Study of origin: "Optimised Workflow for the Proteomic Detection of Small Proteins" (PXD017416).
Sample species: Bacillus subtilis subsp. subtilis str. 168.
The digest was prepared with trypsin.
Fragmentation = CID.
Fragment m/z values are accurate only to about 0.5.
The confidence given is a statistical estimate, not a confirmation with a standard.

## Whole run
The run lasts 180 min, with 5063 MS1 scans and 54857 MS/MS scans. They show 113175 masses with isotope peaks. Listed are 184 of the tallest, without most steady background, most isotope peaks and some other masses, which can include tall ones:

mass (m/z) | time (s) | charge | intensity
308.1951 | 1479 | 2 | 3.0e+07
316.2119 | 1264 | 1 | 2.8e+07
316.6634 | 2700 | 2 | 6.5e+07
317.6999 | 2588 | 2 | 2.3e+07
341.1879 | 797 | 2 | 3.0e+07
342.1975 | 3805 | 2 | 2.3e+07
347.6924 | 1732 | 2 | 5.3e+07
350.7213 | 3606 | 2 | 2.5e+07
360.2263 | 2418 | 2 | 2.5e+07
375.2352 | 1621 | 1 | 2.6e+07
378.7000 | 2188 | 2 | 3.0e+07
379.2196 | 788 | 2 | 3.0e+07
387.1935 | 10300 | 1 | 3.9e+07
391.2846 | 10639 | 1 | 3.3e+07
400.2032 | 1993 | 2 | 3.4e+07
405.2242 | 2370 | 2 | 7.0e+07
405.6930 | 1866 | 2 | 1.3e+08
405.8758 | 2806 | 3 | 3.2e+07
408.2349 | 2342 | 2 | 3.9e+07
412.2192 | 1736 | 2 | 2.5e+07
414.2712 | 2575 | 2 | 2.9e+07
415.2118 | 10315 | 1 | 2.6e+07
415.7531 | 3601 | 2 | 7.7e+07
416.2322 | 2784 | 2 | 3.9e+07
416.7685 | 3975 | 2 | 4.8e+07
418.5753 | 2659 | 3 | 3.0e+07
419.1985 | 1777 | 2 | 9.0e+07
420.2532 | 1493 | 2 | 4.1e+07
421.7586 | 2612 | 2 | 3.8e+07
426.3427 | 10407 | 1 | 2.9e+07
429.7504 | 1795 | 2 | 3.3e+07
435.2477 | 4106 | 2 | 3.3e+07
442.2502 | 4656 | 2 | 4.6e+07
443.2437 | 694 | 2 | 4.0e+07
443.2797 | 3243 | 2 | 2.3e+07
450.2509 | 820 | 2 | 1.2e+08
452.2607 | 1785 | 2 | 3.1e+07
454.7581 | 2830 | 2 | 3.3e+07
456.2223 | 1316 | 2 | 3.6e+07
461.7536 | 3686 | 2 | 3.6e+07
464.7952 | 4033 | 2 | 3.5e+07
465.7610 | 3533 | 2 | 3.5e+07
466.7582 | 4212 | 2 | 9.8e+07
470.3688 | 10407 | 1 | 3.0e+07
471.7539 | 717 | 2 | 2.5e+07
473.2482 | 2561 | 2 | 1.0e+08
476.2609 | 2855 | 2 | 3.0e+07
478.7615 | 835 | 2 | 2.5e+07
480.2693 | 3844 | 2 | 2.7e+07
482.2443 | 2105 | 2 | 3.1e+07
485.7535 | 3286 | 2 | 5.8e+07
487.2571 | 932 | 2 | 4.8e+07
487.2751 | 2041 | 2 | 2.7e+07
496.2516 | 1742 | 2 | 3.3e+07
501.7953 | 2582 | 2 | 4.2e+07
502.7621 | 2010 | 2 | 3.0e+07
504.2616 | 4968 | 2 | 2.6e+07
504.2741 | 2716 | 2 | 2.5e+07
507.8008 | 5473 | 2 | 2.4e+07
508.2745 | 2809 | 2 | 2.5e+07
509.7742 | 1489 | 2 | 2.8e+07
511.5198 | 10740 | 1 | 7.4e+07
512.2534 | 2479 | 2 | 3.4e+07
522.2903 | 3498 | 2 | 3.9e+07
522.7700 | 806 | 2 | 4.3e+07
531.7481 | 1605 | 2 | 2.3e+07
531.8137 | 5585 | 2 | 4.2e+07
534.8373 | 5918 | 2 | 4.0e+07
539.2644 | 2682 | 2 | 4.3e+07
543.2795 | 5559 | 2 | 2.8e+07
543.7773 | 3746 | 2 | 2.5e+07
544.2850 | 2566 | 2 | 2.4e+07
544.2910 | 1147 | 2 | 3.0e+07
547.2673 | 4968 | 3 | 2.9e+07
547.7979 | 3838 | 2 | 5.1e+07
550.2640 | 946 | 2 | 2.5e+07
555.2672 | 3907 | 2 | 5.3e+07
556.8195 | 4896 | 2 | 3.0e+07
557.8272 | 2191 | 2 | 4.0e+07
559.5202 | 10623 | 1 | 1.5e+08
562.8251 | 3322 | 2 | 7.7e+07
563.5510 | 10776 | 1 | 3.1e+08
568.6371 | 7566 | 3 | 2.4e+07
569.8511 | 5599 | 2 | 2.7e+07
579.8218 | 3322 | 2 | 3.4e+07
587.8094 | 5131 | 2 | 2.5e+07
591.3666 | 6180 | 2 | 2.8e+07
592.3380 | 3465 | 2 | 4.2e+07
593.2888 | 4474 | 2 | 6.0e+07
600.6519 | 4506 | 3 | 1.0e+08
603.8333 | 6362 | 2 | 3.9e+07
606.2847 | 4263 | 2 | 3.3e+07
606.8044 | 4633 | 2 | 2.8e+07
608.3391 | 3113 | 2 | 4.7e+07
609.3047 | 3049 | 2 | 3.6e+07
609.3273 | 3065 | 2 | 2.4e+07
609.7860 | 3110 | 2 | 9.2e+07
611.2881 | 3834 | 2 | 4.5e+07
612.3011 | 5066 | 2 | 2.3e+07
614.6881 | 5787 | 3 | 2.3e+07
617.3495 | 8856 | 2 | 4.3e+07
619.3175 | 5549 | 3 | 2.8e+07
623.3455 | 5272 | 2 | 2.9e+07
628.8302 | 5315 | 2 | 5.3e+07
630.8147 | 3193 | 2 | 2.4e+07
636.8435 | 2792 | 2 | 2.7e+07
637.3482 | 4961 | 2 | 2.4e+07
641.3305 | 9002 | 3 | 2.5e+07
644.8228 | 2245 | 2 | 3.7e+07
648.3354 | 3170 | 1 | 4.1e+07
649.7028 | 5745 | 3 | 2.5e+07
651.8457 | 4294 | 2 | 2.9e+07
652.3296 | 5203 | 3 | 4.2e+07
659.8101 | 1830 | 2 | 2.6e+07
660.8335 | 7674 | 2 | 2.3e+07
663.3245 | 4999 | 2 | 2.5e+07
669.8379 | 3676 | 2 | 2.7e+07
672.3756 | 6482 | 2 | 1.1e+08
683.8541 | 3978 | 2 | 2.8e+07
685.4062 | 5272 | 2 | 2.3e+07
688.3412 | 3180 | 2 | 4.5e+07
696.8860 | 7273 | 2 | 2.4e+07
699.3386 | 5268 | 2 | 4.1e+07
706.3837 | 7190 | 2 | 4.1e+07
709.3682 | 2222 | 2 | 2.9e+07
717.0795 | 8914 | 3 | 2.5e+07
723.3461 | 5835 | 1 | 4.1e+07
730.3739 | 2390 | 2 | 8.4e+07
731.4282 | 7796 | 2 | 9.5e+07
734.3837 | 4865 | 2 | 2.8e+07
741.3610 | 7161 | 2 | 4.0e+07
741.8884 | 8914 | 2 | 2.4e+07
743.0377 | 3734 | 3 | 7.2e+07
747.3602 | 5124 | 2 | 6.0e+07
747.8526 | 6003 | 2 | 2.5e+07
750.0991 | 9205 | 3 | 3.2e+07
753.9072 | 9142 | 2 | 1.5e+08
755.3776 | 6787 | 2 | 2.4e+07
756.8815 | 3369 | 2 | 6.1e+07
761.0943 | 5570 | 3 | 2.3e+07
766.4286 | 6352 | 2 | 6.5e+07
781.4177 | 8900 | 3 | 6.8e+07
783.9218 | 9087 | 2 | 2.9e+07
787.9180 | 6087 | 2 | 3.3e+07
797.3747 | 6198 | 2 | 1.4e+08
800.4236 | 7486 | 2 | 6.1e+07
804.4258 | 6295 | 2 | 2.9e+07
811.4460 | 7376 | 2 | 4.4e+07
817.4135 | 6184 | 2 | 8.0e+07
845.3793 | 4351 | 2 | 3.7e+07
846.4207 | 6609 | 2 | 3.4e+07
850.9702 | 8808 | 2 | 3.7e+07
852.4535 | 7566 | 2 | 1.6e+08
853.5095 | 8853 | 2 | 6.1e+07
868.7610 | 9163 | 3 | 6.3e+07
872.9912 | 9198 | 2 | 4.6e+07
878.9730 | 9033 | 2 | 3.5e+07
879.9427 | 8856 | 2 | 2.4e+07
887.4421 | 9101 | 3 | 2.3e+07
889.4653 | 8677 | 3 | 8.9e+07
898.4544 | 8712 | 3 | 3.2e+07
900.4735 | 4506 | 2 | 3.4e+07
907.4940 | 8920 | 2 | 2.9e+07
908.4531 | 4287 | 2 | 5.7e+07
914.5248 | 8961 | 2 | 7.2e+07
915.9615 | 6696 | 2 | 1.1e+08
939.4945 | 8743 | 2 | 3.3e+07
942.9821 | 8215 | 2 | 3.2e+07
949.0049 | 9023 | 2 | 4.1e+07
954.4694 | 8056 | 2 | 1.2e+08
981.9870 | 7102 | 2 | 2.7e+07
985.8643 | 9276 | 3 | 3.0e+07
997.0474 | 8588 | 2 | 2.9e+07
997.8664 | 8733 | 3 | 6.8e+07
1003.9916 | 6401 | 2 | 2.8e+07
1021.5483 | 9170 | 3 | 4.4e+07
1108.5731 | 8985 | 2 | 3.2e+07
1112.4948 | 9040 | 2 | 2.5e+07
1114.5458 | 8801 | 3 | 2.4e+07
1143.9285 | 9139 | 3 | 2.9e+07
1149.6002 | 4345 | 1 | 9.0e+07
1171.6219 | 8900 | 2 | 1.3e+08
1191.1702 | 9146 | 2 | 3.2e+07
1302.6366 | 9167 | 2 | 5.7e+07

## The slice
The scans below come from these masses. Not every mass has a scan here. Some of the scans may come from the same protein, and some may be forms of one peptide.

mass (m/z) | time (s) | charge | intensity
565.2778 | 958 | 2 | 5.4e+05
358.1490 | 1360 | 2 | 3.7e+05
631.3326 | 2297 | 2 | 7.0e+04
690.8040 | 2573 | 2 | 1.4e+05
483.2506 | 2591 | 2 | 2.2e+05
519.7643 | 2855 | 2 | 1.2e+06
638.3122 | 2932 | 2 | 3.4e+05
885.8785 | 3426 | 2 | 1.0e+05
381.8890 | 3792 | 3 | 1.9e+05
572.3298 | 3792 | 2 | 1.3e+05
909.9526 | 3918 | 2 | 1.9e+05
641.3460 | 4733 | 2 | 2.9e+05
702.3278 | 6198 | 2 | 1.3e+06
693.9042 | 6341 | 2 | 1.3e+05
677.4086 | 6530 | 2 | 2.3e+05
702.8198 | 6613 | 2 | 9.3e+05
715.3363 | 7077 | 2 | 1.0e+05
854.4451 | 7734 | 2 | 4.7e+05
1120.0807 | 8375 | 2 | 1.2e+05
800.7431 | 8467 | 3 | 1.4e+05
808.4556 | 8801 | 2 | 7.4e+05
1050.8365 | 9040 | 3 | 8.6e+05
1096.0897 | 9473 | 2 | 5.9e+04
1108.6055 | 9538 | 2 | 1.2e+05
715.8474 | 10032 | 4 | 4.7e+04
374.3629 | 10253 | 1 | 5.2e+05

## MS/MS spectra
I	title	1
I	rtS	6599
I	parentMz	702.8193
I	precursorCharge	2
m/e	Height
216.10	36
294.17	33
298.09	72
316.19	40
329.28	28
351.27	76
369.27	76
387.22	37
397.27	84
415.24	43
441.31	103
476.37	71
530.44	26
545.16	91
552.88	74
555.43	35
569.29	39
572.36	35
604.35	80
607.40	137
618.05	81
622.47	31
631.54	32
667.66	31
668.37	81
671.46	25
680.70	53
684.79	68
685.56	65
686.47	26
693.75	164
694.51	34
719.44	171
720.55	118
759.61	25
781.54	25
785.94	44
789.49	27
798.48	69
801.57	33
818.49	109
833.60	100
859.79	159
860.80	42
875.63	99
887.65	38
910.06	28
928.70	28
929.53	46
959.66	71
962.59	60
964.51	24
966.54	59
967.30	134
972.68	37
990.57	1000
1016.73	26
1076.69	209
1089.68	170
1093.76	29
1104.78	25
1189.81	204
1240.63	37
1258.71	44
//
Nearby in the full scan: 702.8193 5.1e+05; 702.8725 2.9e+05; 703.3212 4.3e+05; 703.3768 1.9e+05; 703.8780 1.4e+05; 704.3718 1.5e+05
Leading candidate: EGEVN(deam)GVDYFFK, probability 0.99
Source protein: Guanylate kinase (gmk, O34328)
Fragment matches: y2 294.17 | b3-H2O 298.09 | b3 316.19 | a4 387.22 | b4-H2O 397.27 | b4 415.24 | y3 441.31 | b5 530.44 | y9²⁺ 545.16 | b6-H2O 569.29 | y4 604.35 | b7-H2O 668.37 | precursor-H2O²⁺ 693.75 | y5 719.44 | y6 818.49 | y7 875.63 | b9 964.51 | y8 990.57 | y9 1089.68 | b11-H2O 1240.63

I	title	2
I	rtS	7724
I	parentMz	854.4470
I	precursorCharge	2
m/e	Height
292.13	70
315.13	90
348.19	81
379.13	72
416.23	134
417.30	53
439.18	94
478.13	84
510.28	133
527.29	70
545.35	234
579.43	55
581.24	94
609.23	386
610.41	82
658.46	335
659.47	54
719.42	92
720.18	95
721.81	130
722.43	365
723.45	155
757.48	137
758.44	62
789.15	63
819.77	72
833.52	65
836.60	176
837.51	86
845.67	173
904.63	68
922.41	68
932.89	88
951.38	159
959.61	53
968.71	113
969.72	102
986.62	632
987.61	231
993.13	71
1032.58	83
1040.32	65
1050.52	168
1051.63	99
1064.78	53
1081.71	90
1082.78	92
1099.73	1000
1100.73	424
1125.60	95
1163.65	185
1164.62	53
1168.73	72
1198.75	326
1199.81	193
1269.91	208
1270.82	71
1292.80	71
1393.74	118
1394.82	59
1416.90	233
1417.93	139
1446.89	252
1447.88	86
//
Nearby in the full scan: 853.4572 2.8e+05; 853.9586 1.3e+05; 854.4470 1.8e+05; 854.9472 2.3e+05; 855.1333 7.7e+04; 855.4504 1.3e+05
Leading candidate: MC(cam)FAVLQTVIETAPK, probability 0.99
Source protein: Probable NADH-dependent butanol dehydrogenase 2 (yugK, O05240)
Fragment matches: b2 292.13 | y3 315.13 | y4 416.23 | y4 M+1 417.30 | b3 439.18 | b4 510.28 | y5-H2O 527.29 | y5 545.35 | a5 581.24 | b5 609.23 | b5 M+1 610.41 | y6 658.46 | y6 M+1 659.47 | b6 722.43 | b6 M+1 723.45 | y7 757.48 | y7 M+1 758.44 | y14²⁺ 789.15 | b7-NH3 833.52 | precursor-H2O²⁺ 845.67 | b8 951.38 | y9 986.62 | y9 M+1 987.61 | b9-H2O 1032.58 | b9 1050.52 | b9 M+1 1051.63 | y10-H2O 1081.71 | y10 1099.73 | y10 M+1 1100.73 | b10 1163.65 | b10 M+1 1164.62 | y11 1198.75 | y11 M+1 1199.81 | y12 1269.91 | y12 M+1 1270.82 | b11 1292.80 | b12 1393.74 | b12 M+1 1394.82 | y13 1416.90 | y13 M+1 1417.93

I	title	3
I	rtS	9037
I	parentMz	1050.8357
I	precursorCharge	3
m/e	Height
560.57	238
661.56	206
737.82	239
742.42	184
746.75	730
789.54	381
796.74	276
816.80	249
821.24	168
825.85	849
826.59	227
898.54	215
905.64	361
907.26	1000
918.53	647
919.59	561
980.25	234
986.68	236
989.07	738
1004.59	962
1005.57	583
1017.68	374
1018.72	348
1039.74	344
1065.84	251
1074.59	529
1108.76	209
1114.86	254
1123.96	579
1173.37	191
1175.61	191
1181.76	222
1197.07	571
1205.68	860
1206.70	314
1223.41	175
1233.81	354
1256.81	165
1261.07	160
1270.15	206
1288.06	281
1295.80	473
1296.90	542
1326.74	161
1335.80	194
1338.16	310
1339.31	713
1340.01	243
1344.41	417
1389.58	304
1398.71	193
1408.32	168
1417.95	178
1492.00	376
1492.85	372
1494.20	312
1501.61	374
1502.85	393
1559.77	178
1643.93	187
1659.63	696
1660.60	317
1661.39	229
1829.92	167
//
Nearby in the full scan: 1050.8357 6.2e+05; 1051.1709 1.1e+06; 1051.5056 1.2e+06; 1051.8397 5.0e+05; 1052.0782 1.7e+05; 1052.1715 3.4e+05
Leading candidate: LLEWAEYVGNYYGTPVDYVEQTLQDGK, probability 0.99
Source protein: Guanylate kinase (gmk, O34328)
Fragment matches: y5 560.57 | y6 661.56 | b6 742.42 | y13²⁺ 746.75 | y7 789.54 | y15²⁺ 825.85 | b7 905.64 | y16²⁺ 907.26 | y8 918.53 | b8 1004.59 | b8 M+1 1005.57 | y9 1017.68 | y20-H2O²⁺ 1114.86 | y20²⁺ 1123.96 | b10 1175.61 | b20²⁺ 1181.76 | y11 1295.80 | y13 1492.00 | y13 M+1 1492.85 | b12 1501.61 | b26²⁺ 1502.85

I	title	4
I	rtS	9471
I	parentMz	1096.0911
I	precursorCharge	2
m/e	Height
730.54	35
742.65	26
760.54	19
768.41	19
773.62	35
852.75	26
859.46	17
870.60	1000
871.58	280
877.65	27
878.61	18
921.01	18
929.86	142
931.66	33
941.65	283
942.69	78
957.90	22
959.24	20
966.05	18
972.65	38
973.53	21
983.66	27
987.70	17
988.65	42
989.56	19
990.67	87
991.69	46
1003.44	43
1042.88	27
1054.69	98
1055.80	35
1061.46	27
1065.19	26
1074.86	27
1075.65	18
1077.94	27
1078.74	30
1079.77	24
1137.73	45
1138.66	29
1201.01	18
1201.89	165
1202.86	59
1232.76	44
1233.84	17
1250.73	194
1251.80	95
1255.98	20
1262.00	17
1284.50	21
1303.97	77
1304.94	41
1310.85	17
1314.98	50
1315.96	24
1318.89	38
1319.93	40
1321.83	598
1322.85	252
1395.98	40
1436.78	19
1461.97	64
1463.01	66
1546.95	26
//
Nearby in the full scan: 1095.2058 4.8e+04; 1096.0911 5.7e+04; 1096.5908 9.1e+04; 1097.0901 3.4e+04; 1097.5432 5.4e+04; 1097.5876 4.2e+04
Leading candidate: N(deam)AFPEGLFIFLAPPSLSELK, probability 0.70
Source protein: Guanylate kinase (gmk, O34328), if the peptide is right
Fragment matches: b7 730.54 | y7 773.62 | y8 870.60 | y8 M+1 871.58 | b8 877.65 | b8 M+1 878.61 | y17²⁺ 929.86 | y9 941.65 | y9 M+1 942.69 | b9-H2O 972.65 | b9 990.67 | b9 M+1 991.69 | y10 1054.69 | y10 M+1 1055.80 | b10 1137.73 | b10 M+1 1138.66 | y11 1201.89 | y11 M+1 1202.86 | b11-H2O 1232.76 | b11 1250.73 | b11 M+1 1251.80 | y12 1314.98 | y12 M+1 1315.96 | b12 1321.83 | b12 M+1 1322.85 | y13 1461.97 | y13 M+1 1463.01

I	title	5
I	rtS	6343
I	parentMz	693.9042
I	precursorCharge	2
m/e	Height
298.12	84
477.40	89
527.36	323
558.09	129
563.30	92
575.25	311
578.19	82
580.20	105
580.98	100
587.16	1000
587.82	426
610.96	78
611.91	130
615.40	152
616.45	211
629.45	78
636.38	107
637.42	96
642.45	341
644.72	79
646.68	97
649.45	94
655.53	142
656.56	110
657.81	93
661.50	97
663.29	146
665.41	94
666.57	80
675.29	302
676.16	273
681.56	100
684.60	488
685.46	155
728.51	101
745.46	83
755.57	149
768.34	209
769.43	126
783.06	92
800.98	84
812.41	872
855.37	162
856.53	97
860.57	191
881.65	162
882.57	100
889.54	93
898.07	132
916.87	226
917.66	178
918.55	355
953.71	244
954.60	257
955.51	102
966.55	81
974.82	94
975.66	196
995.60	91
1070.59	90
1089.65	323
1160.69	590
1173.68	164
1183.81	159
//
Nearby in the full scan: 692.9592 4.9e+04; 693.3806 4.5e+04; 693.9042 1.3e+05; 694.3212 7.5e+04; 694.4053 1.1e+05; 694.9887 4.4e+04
Leading candidate: IIANYGLDPLLGK, probability 0.99
Source protein: Uncharacterized protein YqxK (yqxK, P38423)
Fragment matches: b3 298.12 | y5 527.36 | b5 575.25 | b6-NH3 615.40 | y6 642.45 | precursor-H2O²⁺ 684.60 | b7-NH3 728.51 | b7 745.46 | y7 755.57 | y8 812.41 | b8 860.57 | y9 975.66 | b10 1070.59 | y10 1089.65 | y11 1160.69 | b11 1183.81

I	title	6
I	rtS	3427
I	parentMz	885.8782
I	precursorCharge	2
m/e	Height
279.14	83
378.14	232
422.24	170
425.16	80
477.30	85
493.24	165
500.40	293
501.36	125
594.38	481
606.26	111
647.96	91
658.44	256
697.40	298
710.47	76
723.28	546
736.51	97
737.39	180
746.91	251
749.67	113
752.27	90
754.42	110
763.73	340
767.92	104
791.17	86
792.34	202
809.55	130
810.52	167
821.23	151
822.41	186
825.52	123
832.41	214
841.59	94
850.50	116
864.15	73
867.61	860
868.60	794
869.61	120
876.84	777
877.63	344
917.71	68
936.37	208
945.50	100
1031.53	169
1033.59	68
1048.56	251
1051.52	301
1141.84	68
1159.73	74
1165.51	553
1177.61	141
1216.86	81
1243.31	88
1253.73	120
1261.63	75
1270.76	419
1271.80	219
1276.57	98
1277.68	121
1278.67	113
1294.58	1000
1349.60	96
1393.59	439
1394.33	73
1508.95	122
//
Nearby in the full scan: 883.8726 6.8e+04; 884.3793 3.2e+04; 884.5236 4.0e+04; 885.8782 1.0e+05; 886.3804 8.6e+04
Leading candidate: DYVVENDNVETAC(cam)DK, probability 0.99
Source protein: Guanylate kinase (gmk, O34328)
Fragment matches: b2 279.14 | b3 378.14 | y3 422.24 | b4 477.30 | y4 493.24 | y5 594.38 | b5 606.26 | y11²⁺ 647.96 | y12²⁺ 697.40 | y6 723.28 | y13²⁺ 746.91 | y7 822.41 | precursor-H2O²⁺ 876.84 | y8 936.37 | b9-NH3 1031.53 | y9-H2O 1033.59 | b9 1048.56 | y9 1051.52 | b10-H2O 1159.73 | y10 1165.51 | b10 1177.61 | b11-NH3 1261.63 | y11-H2O 1276.57 | y11 1294.58 | b12 1349.60 | y12 1393.59

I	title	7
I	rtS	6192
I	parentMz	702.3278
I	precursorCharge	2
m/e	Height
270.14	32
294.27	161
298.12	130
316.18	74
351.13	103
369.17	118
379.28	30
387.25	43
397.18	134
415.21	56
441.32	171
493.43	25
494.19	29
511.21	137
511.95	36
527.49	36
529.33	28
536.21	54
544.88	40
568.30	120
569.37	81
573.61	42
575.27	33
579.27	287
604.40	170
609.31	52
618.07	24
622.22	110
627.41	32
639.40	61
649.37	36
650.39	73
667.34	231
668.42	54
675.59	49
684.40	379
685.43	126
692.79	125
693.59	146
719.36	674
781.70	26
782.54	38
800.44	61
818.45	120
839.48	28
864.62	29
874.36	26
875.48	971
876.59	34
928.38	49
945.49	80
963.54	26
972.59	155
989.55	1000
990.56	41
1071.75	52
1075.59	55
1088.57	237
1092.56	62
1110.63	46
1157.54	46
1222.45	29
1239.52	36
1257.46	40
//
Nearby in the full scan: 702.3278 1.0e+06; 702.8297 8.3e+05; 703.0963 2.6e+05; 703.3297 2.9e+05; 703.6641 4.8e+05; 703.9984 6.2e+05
Relative to scan 1, this peptide measures about 0.98 Da lighter. Shared peaks include scan 1's b4, y2, y3, y4, y5, y6, y7 and y9²⁺.
Leading candidate: EGEVNGVDYFFK, probability 0.99
Source protein: Guanylate kinase (gmk, O34328)
Fragment matches: y2 294.27 | b3-H2O 298.12 | b3 316.18 | a4 387.25 | b4-H2O 397.18 | b4 415.21 | y3 441.32 | b5-H2O 511.21 | b5 529.33 | y9²⁺ 544.88 | b6-H2O 568.30 | y4 604.40 | y10²⁺ 609.31 | b7-H2O 667.34 | b7 685.43 | precursor-H2O²⁺ 693.59 | y5 719.36 | b8-H2O 782.54 | y6 818.45 | y7 875.48 | y7 M+1 876.59 | b9-H2O 945.49 | b9 963.54 | y8-NH3 972.59 | y8 989.55 | y8 M+1 990.56 | y9 1088.57 | b10-H2O 1092.56 | b10 1110.63 | b11-H2O 1239.52

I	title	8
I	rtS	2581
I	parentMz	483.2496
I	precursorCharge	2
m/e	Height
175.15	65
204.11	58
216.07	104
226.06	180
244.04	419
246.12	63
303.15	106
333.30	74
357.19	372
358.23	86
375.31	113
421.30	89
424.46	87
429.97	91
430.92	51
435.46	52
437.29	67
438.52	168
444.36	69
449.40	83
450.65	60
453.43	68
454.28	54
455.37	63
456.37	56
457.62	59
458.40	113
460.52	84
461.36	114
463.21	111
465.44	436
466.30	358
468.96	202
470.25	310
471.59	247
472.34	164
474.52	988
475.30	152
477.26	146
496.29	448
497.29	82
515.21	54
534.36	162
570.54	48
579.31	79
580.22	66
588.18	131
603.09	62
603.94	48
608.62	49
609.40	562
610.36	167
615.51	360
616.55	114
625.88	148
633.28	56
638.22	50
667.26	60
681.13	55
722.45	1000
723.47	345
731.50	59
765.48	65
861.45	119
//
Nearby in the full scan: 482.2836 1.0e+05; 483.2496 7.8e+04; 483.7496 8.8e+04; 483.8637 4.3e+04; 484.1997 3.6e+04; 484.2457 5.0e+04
Leading candidate: NELLYEGK, probability 0.99
Source protein: Phosphoribosylaminoimidazole-succinocarboxamide synthase (purC, P12046)
Fragment matches: y2 204.11 | a2 216.07 | b2-H2O 226.06 | b2 244.04 | y3 333.30 | b3 357.19 | b3 M+1 358.23 | b4 470.25 | precursor-H2O²⁺ 474.52 | y4 496.29 | y4 M+1 497.29 | y5 609.40 | y5 M+1 610.36 | b5 633.28 | y6 722.45 | y6 M+1 723.47

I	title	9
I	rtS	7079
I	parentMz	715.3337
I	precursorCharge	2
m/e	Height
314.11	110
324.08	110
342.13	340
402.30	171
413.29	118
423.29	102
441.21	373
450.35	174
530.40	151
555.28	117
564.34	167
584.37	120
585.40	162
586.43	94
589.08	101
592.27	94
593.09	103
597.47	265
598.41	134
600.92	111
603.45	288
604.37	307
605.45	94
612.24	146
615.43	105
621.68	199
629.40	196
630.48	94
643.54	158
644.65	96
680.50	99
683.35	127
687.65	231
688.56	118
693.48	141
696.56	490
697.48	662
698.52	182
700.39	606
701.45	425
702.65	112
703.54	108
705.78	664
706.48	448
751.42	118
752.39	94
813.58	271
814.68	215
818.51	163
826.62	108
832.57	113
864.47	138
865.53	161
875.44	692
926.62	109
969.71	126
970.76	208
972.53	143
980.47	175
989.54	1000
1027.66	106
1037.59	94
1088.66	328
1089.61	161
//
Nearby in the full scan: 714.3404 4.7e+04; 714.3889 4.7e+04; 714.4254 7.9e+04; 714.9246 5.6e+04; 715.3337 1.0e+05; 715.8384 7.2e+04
Against scan 7, the neutral mass is about 26.01 Da heavier. Recurring here: that scan's y4, y6, y7, y8 and y9. Shifted by that mass: that scan's b3 to 342.13, b5 to 555.28.
Leading candidate: (+26)-EGEVNGVDYFFK, probability 0.75
Source protein: Guanylate kinase (gmk, O34328), if the peptide is right
Fragment matches: a3 314.11 | b3-H2O 324.08 | b3 342.13 | a4 413.29 | y3-H2O or b4-H2O 423.29 | b4 or y3 441.21 | b5 555.28 | y4 604.37 | y4 M+1 605.45 | b6 612.24 | precursor-H2O²⁺ 706.48 | y6 818.51 | y7 875.44 | y8-NH3 or b9-NH3 972.53 | y8 989.54 | y9 1088.66 | y9 M+1 1089.61

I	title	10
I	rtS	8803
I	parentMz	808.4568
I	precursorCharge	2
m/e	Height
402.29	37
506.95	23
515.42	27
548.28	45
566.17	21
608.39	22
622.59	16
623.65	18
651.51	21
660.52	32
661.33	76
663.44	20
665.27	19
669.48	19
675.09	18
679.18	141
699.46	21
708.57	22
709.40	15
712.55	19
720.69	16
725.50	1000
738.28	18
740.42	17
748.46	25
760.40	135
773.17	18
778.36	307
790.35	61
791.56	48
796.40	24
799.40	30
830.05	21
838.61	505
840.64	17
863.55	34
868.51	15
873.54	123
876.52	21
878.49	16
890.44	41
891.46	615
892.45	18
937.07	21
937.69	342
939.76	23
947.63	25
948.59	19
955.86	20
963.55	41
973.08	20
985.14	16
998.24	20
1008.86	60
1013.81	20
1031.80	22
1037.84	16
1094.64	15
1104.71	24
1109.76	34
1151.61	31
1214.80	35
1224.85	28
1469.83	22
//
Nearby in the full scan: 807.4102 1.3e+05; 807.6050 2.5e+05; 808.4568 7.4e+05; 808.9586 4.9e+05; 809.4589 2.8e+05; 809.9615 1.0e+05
Leading candidate: DYIDTAVIPLINIR, probability 0.99
Source protein: Uncharacterized protein YpiF (ypiF, P54391)
Fragment matches: y3 402.29 | y4 515.42 | b5 608.39 | b6-H2O 661.33 | b6 679.18 | y6-NH3 708.57 | y6 725.50 | b7-H2O 760.40 | b7 778.36 | y7 838.61 | a8 863.55 | b8-H2O 873.54 | b8 891.46 | b8 M+1 892.45 | y8 937.69 | y10 1109.76 | b11 1214.80 | y11 1224.85

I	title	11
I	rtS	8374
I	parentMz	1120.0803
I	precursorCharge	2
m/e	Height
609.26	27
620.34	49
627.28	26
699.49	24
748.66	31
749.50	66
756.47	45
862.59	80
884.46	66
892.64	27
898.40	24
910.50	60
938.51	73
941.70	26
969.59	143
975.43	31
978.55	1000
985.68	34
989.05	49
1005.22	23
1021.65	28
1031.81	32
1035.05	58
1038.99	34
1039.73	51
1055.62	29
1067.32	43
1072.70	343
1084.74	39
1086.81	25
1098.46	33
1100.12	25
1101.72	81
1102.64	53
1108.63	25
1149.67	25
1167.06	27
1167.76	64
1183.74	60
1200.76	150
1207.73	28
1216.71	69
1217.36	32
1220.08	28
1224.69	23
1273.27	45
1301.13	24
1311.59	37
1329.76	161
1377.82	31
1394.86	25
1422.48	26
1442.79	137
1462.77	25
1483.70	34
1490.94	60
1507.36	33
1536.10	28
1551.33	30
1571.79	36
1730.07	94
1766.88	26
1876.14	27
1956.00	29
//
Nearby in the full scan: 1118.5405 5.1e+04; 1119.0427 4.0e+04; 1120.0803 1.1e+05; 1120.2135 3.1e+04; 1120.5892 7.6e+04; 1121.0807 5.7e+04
Leading candidate: LGIPEGTELEQPIIEFYYK, probability 0.99
Source protein: Phosphoribosylaminoimidazole-succinocarboxamide synthase (purC, P12046)
Fragment matches: y4 620.34 | y5 749.50 | y6 862.59 | b9-H2O 892.64 | b9 910.50 | y16-H2O²⁺ 969.59 | y16²⁺ 978.55 | b10-H2O 1021.65 | b10 1039.73 | y8-NH3 1055.62 | y8 1072.70 | b11-H2O 1149.67 | b11 1167.76 | y9-NH3 1183.74 | y9 1200.76 | y10 1329.76 | b13 1377.82 | y11 1442.79 | b14 1490.94 | y14 1730.07 | y16 1956.00

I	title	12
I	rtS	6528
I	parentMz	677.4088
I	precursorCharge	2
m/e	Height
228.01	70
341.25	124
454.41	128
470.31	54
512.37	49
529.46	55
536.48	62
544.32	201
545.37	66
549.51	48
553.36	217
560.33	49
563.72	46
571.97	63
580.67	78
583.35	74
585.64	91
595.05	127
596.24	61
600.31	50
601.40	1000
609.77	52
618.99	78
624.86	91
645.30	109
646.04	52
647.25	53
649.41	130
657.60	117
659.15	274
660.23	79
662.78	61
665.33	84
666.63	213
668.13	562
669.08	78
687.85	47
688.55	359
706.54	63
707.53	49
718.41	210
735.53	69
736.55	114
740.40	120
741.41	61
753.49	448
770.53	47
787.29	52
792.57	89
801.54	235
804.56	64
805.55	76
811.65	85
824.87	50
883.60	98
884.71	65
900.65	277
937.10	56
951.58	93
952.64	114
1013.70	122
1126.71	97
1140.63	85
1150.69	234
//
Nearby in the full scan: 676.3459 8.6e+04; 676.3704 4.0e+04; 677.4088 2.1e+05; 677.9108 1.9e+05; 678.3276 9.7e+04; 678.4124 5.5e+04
Leading candidate: (cam)-GLLIVLSGPSGVGK, probability 0.70
Source protein: Guanylate kinase (gmk, O34328), if the peptide is right
Fragment matches: b2 228.01 | b3 341.25 | b4 454.41 | y6 544.32 | y6 M+1 545.37 | b5 553.36 | y7-H2O 583.35 | y7 601.40 | b6 666.63 | precursor-H2O²⁺ 668.13 | y8 688.55 | b7-H2O 735.53 | b7 753.49 | b8-H2O 792.57 | y9 801.54 | y10-NH3 883.60 | y10-NH3 M+1 884.71 | y10 900.65 | y11 1013.70 | y12 1126.71 | b12 1150.69

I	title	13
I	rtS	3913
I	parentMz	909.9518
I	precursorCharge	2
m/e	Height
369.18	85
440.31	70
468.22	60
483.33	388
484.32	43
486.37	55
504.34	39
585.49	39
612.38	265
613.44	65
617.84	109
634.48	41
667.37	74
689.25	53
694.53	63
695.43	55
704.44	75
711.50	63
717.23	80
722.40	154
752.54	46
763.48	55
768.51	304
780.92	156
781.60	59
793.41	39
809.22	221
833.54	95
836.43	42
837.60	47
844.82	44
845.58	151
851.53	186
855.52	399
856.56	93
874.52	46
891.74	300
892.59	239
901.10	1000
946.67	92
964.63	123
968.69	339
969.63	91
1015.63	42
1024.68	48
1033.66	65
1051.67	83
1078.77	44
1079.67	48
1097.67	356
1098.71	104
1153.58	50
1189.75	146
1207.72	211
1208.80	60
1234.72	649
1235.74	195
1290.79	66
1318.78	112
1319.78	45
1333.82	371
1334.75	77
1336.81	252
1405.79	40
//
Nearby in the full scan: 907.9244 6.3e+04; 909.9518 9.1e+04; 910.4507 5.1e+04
Leading candidate: EEGAVVHELSGVEPNPR, probability 0.99
Source protein: Probable NADH-dependent butanol dehydrogenase 2 (yugK, O05240)
Fragment matches: b4-H2O 369.18 | b5-H2O 468.22 | y4 483.33 | y4 M+1 484.32 | b5 486.37 | b6 585.49 | y5 612.38 | y5 M+1 613.44 | y11²⁺ 617.84 | y12²⁺ 667.37 | b7-H2O 704.44 | y6 711.50 | y13²⁺ 717.23 | b7 722.40 | y14²⁺ 752.54 | y7 768.51 | y15²⁺ 780.92 | b8-H2O 833.54 | y8-H2O 837.60 | y16²⁺ 845.58 | b8 851.53 | y8 855.52 | y8 M+1 856.56 | precursor-H2O²⁺ 901.10 | b9-H2O 946.67 | b9 964.63 | y9 968.69 | y9 M+1 969.63 | b10-H2O 1033.66 | b10 1051.67 | y10-H2O 1079.67 | y10 1097.67 | y10 M+1 1098.71 | b12-H2O 1189.75 | b12 1207.72 | b12 M+1 1208.80 | y11 1234.72 | y11 M+1 1235.74 | b13-H2O 1318.78 | b13-H2O M+1 1319.78 | y12 1333.82 | y12 M+1 1334.75 | b13 1336.81 | a14 1405.79

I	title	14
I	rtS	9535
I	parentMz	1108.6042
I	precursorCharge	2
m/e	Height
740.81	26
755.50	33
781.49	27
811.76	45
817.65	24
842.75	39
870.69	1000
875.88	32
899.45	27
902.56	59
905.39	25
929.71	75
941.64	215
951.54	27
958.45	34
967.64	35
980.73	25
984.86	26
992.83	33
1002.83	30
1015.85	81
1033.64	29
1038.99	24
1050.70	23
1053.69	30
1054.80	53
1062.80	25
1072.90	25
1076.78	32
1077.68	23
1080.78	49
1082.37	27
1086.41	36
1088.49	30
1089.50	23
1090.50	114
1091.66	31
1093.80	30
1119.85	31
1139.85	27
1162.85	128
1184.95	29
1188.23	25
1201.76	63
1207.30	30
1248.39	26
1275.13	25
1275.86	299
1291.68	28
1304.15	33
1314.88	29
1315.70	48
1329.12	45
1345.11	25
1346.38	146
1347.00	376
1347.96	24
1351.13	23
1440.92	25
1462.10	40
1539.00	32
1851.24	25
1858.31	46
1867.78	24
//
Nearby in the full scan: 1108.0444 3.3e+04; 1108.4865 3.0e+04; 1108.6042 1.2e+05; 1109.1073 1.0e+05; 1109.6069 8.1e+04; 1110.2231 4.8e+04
Leading candidate: (+26)-NAFPEGLFIFLAPPSLSELK, probability 0.40
Source protein: Guanylate kinase (gmk, O34328), if the peptide is right
Fragment matches: b7 755.50 | y8 870.69 | b8 902.56 | y17²⁺ 929.71 | y9 941.64 | b9 1015.85 | y10 1054.80 | b10 1162.85 | y11 1201.76 | b11 1275.86 | y12 1314.88 | b12 1347.00 | b12 M+1 1347.96 | y13 1462.10 | y17 1858.31

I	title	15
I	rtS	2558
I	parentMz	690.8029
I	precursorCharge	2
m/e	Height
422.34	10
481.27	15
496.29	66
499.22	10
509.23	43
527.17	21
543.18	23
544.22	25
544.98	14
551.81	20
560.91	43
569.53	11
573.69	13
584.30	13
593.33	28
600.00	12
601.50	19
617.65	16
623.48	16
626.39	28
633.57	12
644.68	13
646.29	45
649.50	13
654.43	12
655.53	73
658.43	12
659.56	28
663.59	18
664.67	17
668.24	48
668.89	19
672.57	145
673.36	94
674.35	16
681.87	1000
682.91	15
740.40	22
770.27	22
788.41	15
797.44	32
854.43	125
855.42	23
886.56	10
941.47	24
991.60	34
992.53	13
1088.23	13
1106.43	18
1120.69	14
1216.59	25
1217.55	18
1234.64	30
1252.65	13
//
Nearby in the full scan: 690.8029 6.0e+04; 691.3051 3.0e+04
Leading candidate: EMEHGGFGNFQK, probability 0.99
Source protein: Probable NADH-dependent butanol dehydrogenase 2 (yugK, O05240)
Fragment matches: y9²⁺ 496.29 | b4-H2O 509.23 | b4 527.17 | y10-H2O²⁺ 551.81 | y10²⁺ 560.91 | y5 593.33 | y11²⁺ 626.39 | precursor-H2O²⁺ 681.87 | y6 740.40 | b7-H2O 770.27 | y7 797.44 | y8 854.43 | y8 M+1 855.42 | b9-H2O 941.47 | y9 991.60 | y9 M+1 992.53 | b11-H2O 1216.59

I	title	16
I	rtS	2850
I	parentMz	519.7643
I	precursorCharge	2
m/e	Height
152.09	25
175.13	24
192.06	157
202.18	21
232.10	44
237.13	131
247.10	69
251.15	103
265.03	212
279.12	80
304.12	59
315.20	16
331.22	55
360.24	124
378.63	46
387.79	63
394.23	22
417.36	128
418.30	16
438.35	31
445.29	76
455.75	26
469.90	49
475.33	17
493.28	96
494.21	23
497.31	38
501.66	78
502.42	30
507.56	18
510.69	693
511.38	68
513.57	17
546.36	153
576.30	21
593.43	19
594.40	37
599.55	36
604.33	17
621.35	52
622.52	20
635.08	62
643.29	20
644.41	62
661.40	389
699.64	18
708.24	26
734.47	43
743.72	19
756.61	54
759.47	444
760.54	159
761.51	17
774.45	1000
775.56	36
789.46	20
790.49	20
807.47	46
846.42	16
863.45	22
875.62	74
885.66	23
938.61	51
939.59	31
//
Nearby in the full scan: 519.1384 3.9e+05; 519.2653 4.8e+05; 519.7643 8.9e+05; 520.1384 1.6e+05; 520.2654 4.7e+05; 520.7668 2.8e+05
Leading candidate: YTLDTNVGR, probability 0.99
Source protein: Probable NADH-dependent butanol dehydrogenase 2 (yugK, O05240)
Fragment matches: y1 175.13 | y2 232.10 | a2 237.13 | b2-H2O 247.10 | b2 265.03 | y3 331.22 | b3-H2O 360.24 | y7²⁺ 387.79 | y8²⁺ 438.35 | y4 445.29 | b4 493.28 | b4 M+1 494.21 | precursor-H2O²⁺ 510.69 | y5 546.36 | b5-H2O 576.30 | b5 594.40 | y6-NH3 644.41 | y6 661.40 | b6 708.24 | y7 774.45 | y7 M+1 775.56 | b7-H2O 789.46 | b7-NH3 790.49 | b7 807.47 | b8-H2O 846.42 | y8 875.62

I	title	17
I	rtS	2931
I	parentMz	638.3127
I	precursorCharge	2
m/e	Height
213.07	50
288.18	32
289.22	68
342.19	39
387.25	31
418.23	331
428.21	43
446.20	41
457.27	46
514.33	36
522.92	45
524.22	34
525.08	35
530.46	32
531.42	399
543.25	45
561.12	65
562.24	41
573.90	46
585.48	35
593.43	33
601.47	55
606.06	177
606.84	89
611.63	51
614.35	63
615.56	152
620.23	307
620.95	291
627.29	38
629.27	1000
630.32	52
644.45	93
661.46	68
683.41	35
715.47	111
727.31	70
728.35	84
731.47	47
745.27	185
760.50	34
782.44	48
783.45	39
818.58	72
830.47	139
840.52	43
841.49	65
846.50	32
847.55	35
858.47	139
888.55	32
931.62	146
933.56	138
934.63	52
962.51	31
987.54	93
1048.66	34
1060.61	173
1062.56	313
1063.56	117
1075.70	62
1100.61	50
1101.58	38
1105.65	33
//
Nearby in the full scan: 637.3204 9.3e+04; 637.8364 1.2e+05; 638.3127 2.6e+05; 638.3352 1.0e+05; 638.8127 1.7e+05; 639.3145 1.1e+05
Leading candidate: (cam)-GTETDALIENR, probability 0.60
Source protein: Guanylate kinase (gmk, O34328), if the peptide is right
Fragment matches: y2 289.22 | y3 418.23 | b4-H2O 428.21 | b4 446.20 | y4-NH3 514.33 | y4 531.42 | b5-H2O 543.25 | b6-H2O 614.35 | precursor-H2O²⁺ 629.27 | y5 644.45 | y6 715.47 | b7-H2O 727.31 | b7-NH3 728.35 | b7 745.27 | y7 830.47 | b8-H2O 840.52 | b8 858.47 | y8 931.62 | b9 987.54 | y9 1060.61 | b10 1101.58

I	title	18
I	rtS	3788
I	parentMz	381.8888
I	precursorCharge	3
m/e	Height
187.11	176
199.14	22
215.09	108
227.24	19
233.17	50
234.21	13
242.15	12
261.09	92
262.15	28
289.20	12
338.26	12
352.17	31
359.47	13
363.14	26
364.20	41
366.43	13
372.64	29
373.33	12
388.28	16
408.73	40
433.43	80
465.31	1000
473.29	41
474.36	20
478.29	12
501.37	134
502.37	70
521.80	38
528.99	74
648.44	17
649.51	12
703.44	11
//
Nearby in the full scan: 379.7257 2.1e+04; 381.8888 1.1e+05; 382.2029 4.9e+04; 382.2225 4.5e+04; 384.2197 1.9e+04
Leading candidate: TILIHDIYR, probability 0.99
Source protein: Peptidoglycan-N-acetylmuramic acid deacetylase PdaC (pdaC, O34798)
Fragment matches: a2 187.11 | b2 215.09 | y5²⁺ 352.17 | y6²⁺ 408.73 | y7²⁺ 465.31 | y8²⁺ 521.80

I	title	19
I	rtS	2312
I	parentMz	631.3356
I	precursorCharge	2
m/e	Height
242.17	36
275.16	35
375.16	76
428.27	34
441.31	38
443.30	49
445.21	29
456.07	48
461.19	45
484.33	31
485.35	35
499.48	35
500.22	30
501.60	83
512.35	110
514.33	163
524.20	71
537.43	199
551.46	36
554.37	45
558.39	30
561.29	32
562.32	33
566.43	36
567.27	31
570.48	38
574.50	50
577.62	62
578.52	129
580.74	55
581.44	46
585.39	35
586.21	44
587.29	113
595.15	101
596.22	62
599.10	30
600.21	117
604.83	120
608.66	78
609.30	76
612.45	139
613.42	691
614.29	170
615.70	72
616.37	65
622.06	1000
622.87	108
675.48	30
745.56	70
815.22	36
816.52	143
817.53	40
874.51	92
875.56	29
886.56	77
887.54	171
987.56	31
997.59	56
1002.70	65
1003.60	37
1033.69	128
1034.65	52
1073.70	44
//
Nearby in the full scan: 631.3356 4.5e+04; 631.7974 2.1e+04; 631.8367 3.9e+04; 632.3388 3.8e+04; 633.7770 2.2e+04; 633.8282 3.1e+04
Leading candidate: TSADAADEIIKK, probability 0.99
Source protein: Peptidoglycan-N-acetylmuramic acid deacetylase PdaC (pdaC, O34798)
Fragment matches: b3-H2O 242.17 | y2 275.16 | b4 375.16 | b5-H2O 428.27 | y4-NH3 484.33 | y4 501.60 | y10²⁺ 537.43 | y5-H2O 612.45 | y5-NH3 613.42 | precursor-H2O²⁺ 622.06 | y6 745.56 | y7 816.52 | y7 M+1 817.53 | b9 874.51 | b9 M+1 875.56 | y8 887.54 | b10 987.56 | y9 1002.70 | y9 M+1 1003.60 | y10 1073.70

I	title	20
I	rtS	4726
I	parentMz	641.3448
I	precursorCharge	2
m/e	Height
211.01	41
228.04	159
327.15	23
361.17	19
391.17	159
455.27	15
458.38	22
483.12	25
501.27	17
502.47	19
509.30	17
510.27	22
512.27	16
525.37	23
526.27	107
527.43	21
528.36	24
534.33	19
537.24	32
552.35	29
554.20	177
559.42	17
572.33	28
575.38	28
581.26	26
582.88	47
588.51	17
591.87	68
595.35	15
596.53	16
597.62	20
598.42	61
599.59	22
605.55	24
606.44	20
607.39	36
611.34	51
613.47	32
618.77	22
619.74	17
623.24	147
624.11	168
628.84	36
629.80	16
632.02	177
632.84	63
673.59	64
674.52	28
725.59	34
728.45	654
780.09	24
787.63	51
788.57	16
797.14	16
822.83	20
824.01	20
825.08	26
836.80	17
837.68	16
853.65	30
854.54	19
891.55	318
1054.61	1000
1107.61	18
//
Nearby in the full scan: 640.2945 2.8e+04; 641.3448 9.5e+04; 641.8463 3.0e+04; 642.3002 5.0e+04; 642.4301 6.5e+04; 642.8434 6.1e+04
Leading candidate: VQYYPETLIR, probability 0.99
Source protein: Peptidoglycan-N-acetylmuramic acid deacetylase PdaC (pdaC, O34798)
Fragment matches: b2-NH3 211.01 | b2 228.04 | b3 391.17 | a4 526.27 | b4-NH3 537.24 | b4 554.20 | y9²⁺ 591.87 | y5-H2O 613.47 | a5 623.24 | precursor-H2O²⁺ 632.02 | y6 728.45 | y7 891.55 | y8 1054.61

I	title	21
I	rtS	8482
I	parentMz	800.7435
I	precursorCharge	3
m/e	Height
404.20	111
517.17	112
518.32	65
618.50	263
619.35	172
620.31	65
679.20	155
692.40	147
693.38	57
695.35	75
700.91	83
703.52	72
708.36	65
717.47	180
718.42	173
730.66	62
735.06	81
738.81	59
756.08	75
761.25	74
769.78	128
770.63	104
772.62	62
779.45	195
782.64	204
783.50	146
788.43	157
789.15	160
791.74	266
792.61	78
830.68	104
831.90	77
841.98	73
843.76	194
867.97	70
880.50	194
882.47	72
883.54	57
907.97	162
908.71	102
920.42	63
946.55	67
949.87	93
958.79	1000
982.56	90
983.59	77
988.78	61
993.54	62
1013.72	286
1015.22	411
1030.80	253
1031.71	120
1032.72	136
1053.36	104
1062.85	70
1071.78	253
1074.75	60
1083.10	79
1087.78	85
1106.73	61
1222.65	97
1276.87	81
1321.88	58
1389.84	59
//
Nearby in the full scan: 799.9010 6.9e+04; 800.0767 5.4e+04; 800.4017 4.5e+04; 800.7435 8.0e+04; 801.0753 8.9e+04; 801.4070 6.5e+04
Leading candidate: EELITEFPHVVLLTSDESWR, probability 0.99
Source protein: Uncharacterized protein YpiF (ypiF, P54391)
Fragment matches: y5 692.40 | y5 M+1 693.38 | y6 779.45 | y14²⁺ 843.76 | y7 880.50 | y15²⁺ 907.97 | y16²⁺ 958.79 | y8 993.54 | y17²⁺ 1015.22 | y18²⁺ 1071.78 | y9 1106.73 | b12-H2O 1389.84

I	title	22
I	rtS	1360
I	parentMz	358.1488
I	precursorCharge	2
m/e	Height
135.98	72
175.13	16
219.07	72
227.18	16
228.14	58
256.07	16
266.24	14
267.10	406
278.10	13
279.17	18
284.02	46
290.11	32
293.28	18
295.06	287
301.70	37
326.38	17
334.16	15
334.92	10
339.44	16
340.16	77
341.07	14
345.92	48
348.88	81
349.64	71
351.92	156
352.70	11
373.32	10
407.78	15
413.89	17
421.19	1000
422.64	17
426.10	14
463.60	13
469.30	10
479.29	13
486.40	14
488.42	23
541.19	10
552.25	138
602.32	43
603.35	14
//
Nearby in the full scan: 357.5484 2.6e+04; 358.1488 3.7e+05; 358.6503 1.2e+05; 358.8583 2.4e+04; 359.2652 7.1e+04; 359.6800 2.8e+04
Leading candidate: none found

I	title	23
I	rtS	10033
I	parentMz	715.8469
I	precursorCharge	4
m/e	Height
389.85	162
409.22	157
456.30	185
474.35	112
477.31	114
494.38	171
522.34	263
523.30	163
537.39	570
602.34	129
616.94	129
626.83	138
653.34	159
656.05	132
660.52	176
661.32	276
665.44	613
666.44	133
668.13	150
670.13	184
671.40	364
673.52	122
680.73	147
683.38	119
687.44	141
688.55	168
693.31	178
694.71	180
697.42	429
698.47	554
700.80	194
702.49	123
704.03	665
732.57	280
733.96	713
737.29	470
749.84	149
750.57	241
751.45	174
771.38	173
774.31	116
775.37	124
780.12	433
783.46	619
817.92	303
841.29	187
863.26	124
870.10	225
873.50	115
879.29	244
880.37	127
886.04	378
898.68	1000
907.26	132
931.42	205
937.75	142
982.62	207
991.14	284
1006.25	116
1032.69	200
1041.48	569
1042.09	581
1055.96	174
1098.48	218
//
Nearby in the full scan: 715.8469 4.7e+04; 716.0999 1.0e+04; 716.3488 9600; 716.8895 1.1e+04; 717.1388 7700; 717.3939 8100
Leading candidate: none found

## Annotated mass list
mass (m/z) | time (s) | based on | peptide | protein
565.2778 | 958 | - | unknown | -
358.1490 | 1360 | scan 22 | unknown | -
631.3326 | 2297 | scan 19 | TSADAADEIIKK | pdaC
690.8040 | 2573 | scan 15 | EMEHGGFGNFQK | yugK
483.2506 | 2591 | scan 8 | NELLYEGK | purC
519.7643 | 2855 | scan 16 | YTLDTNVGR | yugK
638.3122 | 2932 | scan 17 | (cam)-GTETDALIENR (uncertain) | gmk, if the peptide is right
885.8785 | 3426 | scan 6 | DYVVENDNVETAC(cam)DK | gmk
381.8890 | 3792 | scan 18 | TILIHDIYR | pdaC
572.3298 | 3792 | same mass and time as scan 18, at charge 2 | TILIHDIYR | pdaC
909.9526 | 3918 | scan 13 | EEGAVVHELSGVEPNPR | yugK
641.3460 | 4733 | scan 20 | VQYYPETLIR | pdaC
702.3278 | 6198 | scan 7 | EGEVNGVDYFFK | gmk
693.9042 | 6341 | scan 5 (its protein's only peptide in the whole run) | IIANYGLDPLLGK | yqxK (rests on one peptide)
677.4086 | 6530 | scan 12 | (cam)-GLLIVLSGPSGVGK (uncertain) | gmk, if the peptide is right
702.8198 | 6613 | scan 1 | EGEVN(deam)GVDYFFK | gmk
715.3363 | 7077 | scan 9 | (+26)-EGEVNGVDYFFK (uncertain) | gmk, if the peptide is right
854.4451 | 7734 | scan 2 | MC(cam)FAVLQTVIETAPK | yugK
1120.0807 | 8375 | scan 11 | LGIPEGTELEQPIIEFYYK | purC
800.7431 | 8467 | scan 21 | EELITEFPHVVLLTSDESWR | ypiF
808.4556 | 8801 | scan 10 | DYIDTAVIPLINIR | ypiF
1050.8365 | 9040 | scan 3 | LLEWAEYVGNYYGTPVDYVEQTLQDGK | gmk
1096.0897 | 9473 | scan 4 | N(deam)AFPEGLFIFLAPPSLSELK (uncertain) | gmk, if the peptide is right
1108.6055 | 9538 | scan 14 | (+26)-NAFPEGLFIFLAPPSLSELK (only a guess) | gmk, if the peptide is right
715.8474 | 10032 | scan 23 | unknown | -
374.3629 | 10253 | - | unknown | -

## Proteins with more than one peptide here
- Scans 1, 3, 6 and 7: 3 peptides of Guanylate kinase (gmk, O34328). These scans cover residues 46-57, 71-97 and 164-178 of its 204 residues. Scans 4, 9, 12, 14 and 17 may belong here too.
- Scans 2, 13, 15 and 16: 4 peptides of Probable NADH-dependent butanol dehydrogenase 2 (yugK, O05240). These scans cover residues 57-73, 216-230, 295-303 and 365-376 of its 390 residues.
- Scans 8 and 11: 2 peptides of Phosphoribosylaminoimidazole-succinocarboxamide synthase (purC, P12046). These scans cover residues 6-13 and 107-125 of its 241 residues.
- Scans 10 and 21: 2 peptides of Uncharacterized protein YpiF (ypiF, P54391). These scans cover residues 16-29 and 83-102 of its 148 residues.
- Scans 18, 19 and 20: 3 peptides of Peptidoglycan-N-acetylmuramic acid deacetylase PdaC (pdaC, O34798). These scans cover residues 316-325 and 423-443 of its 467 residues.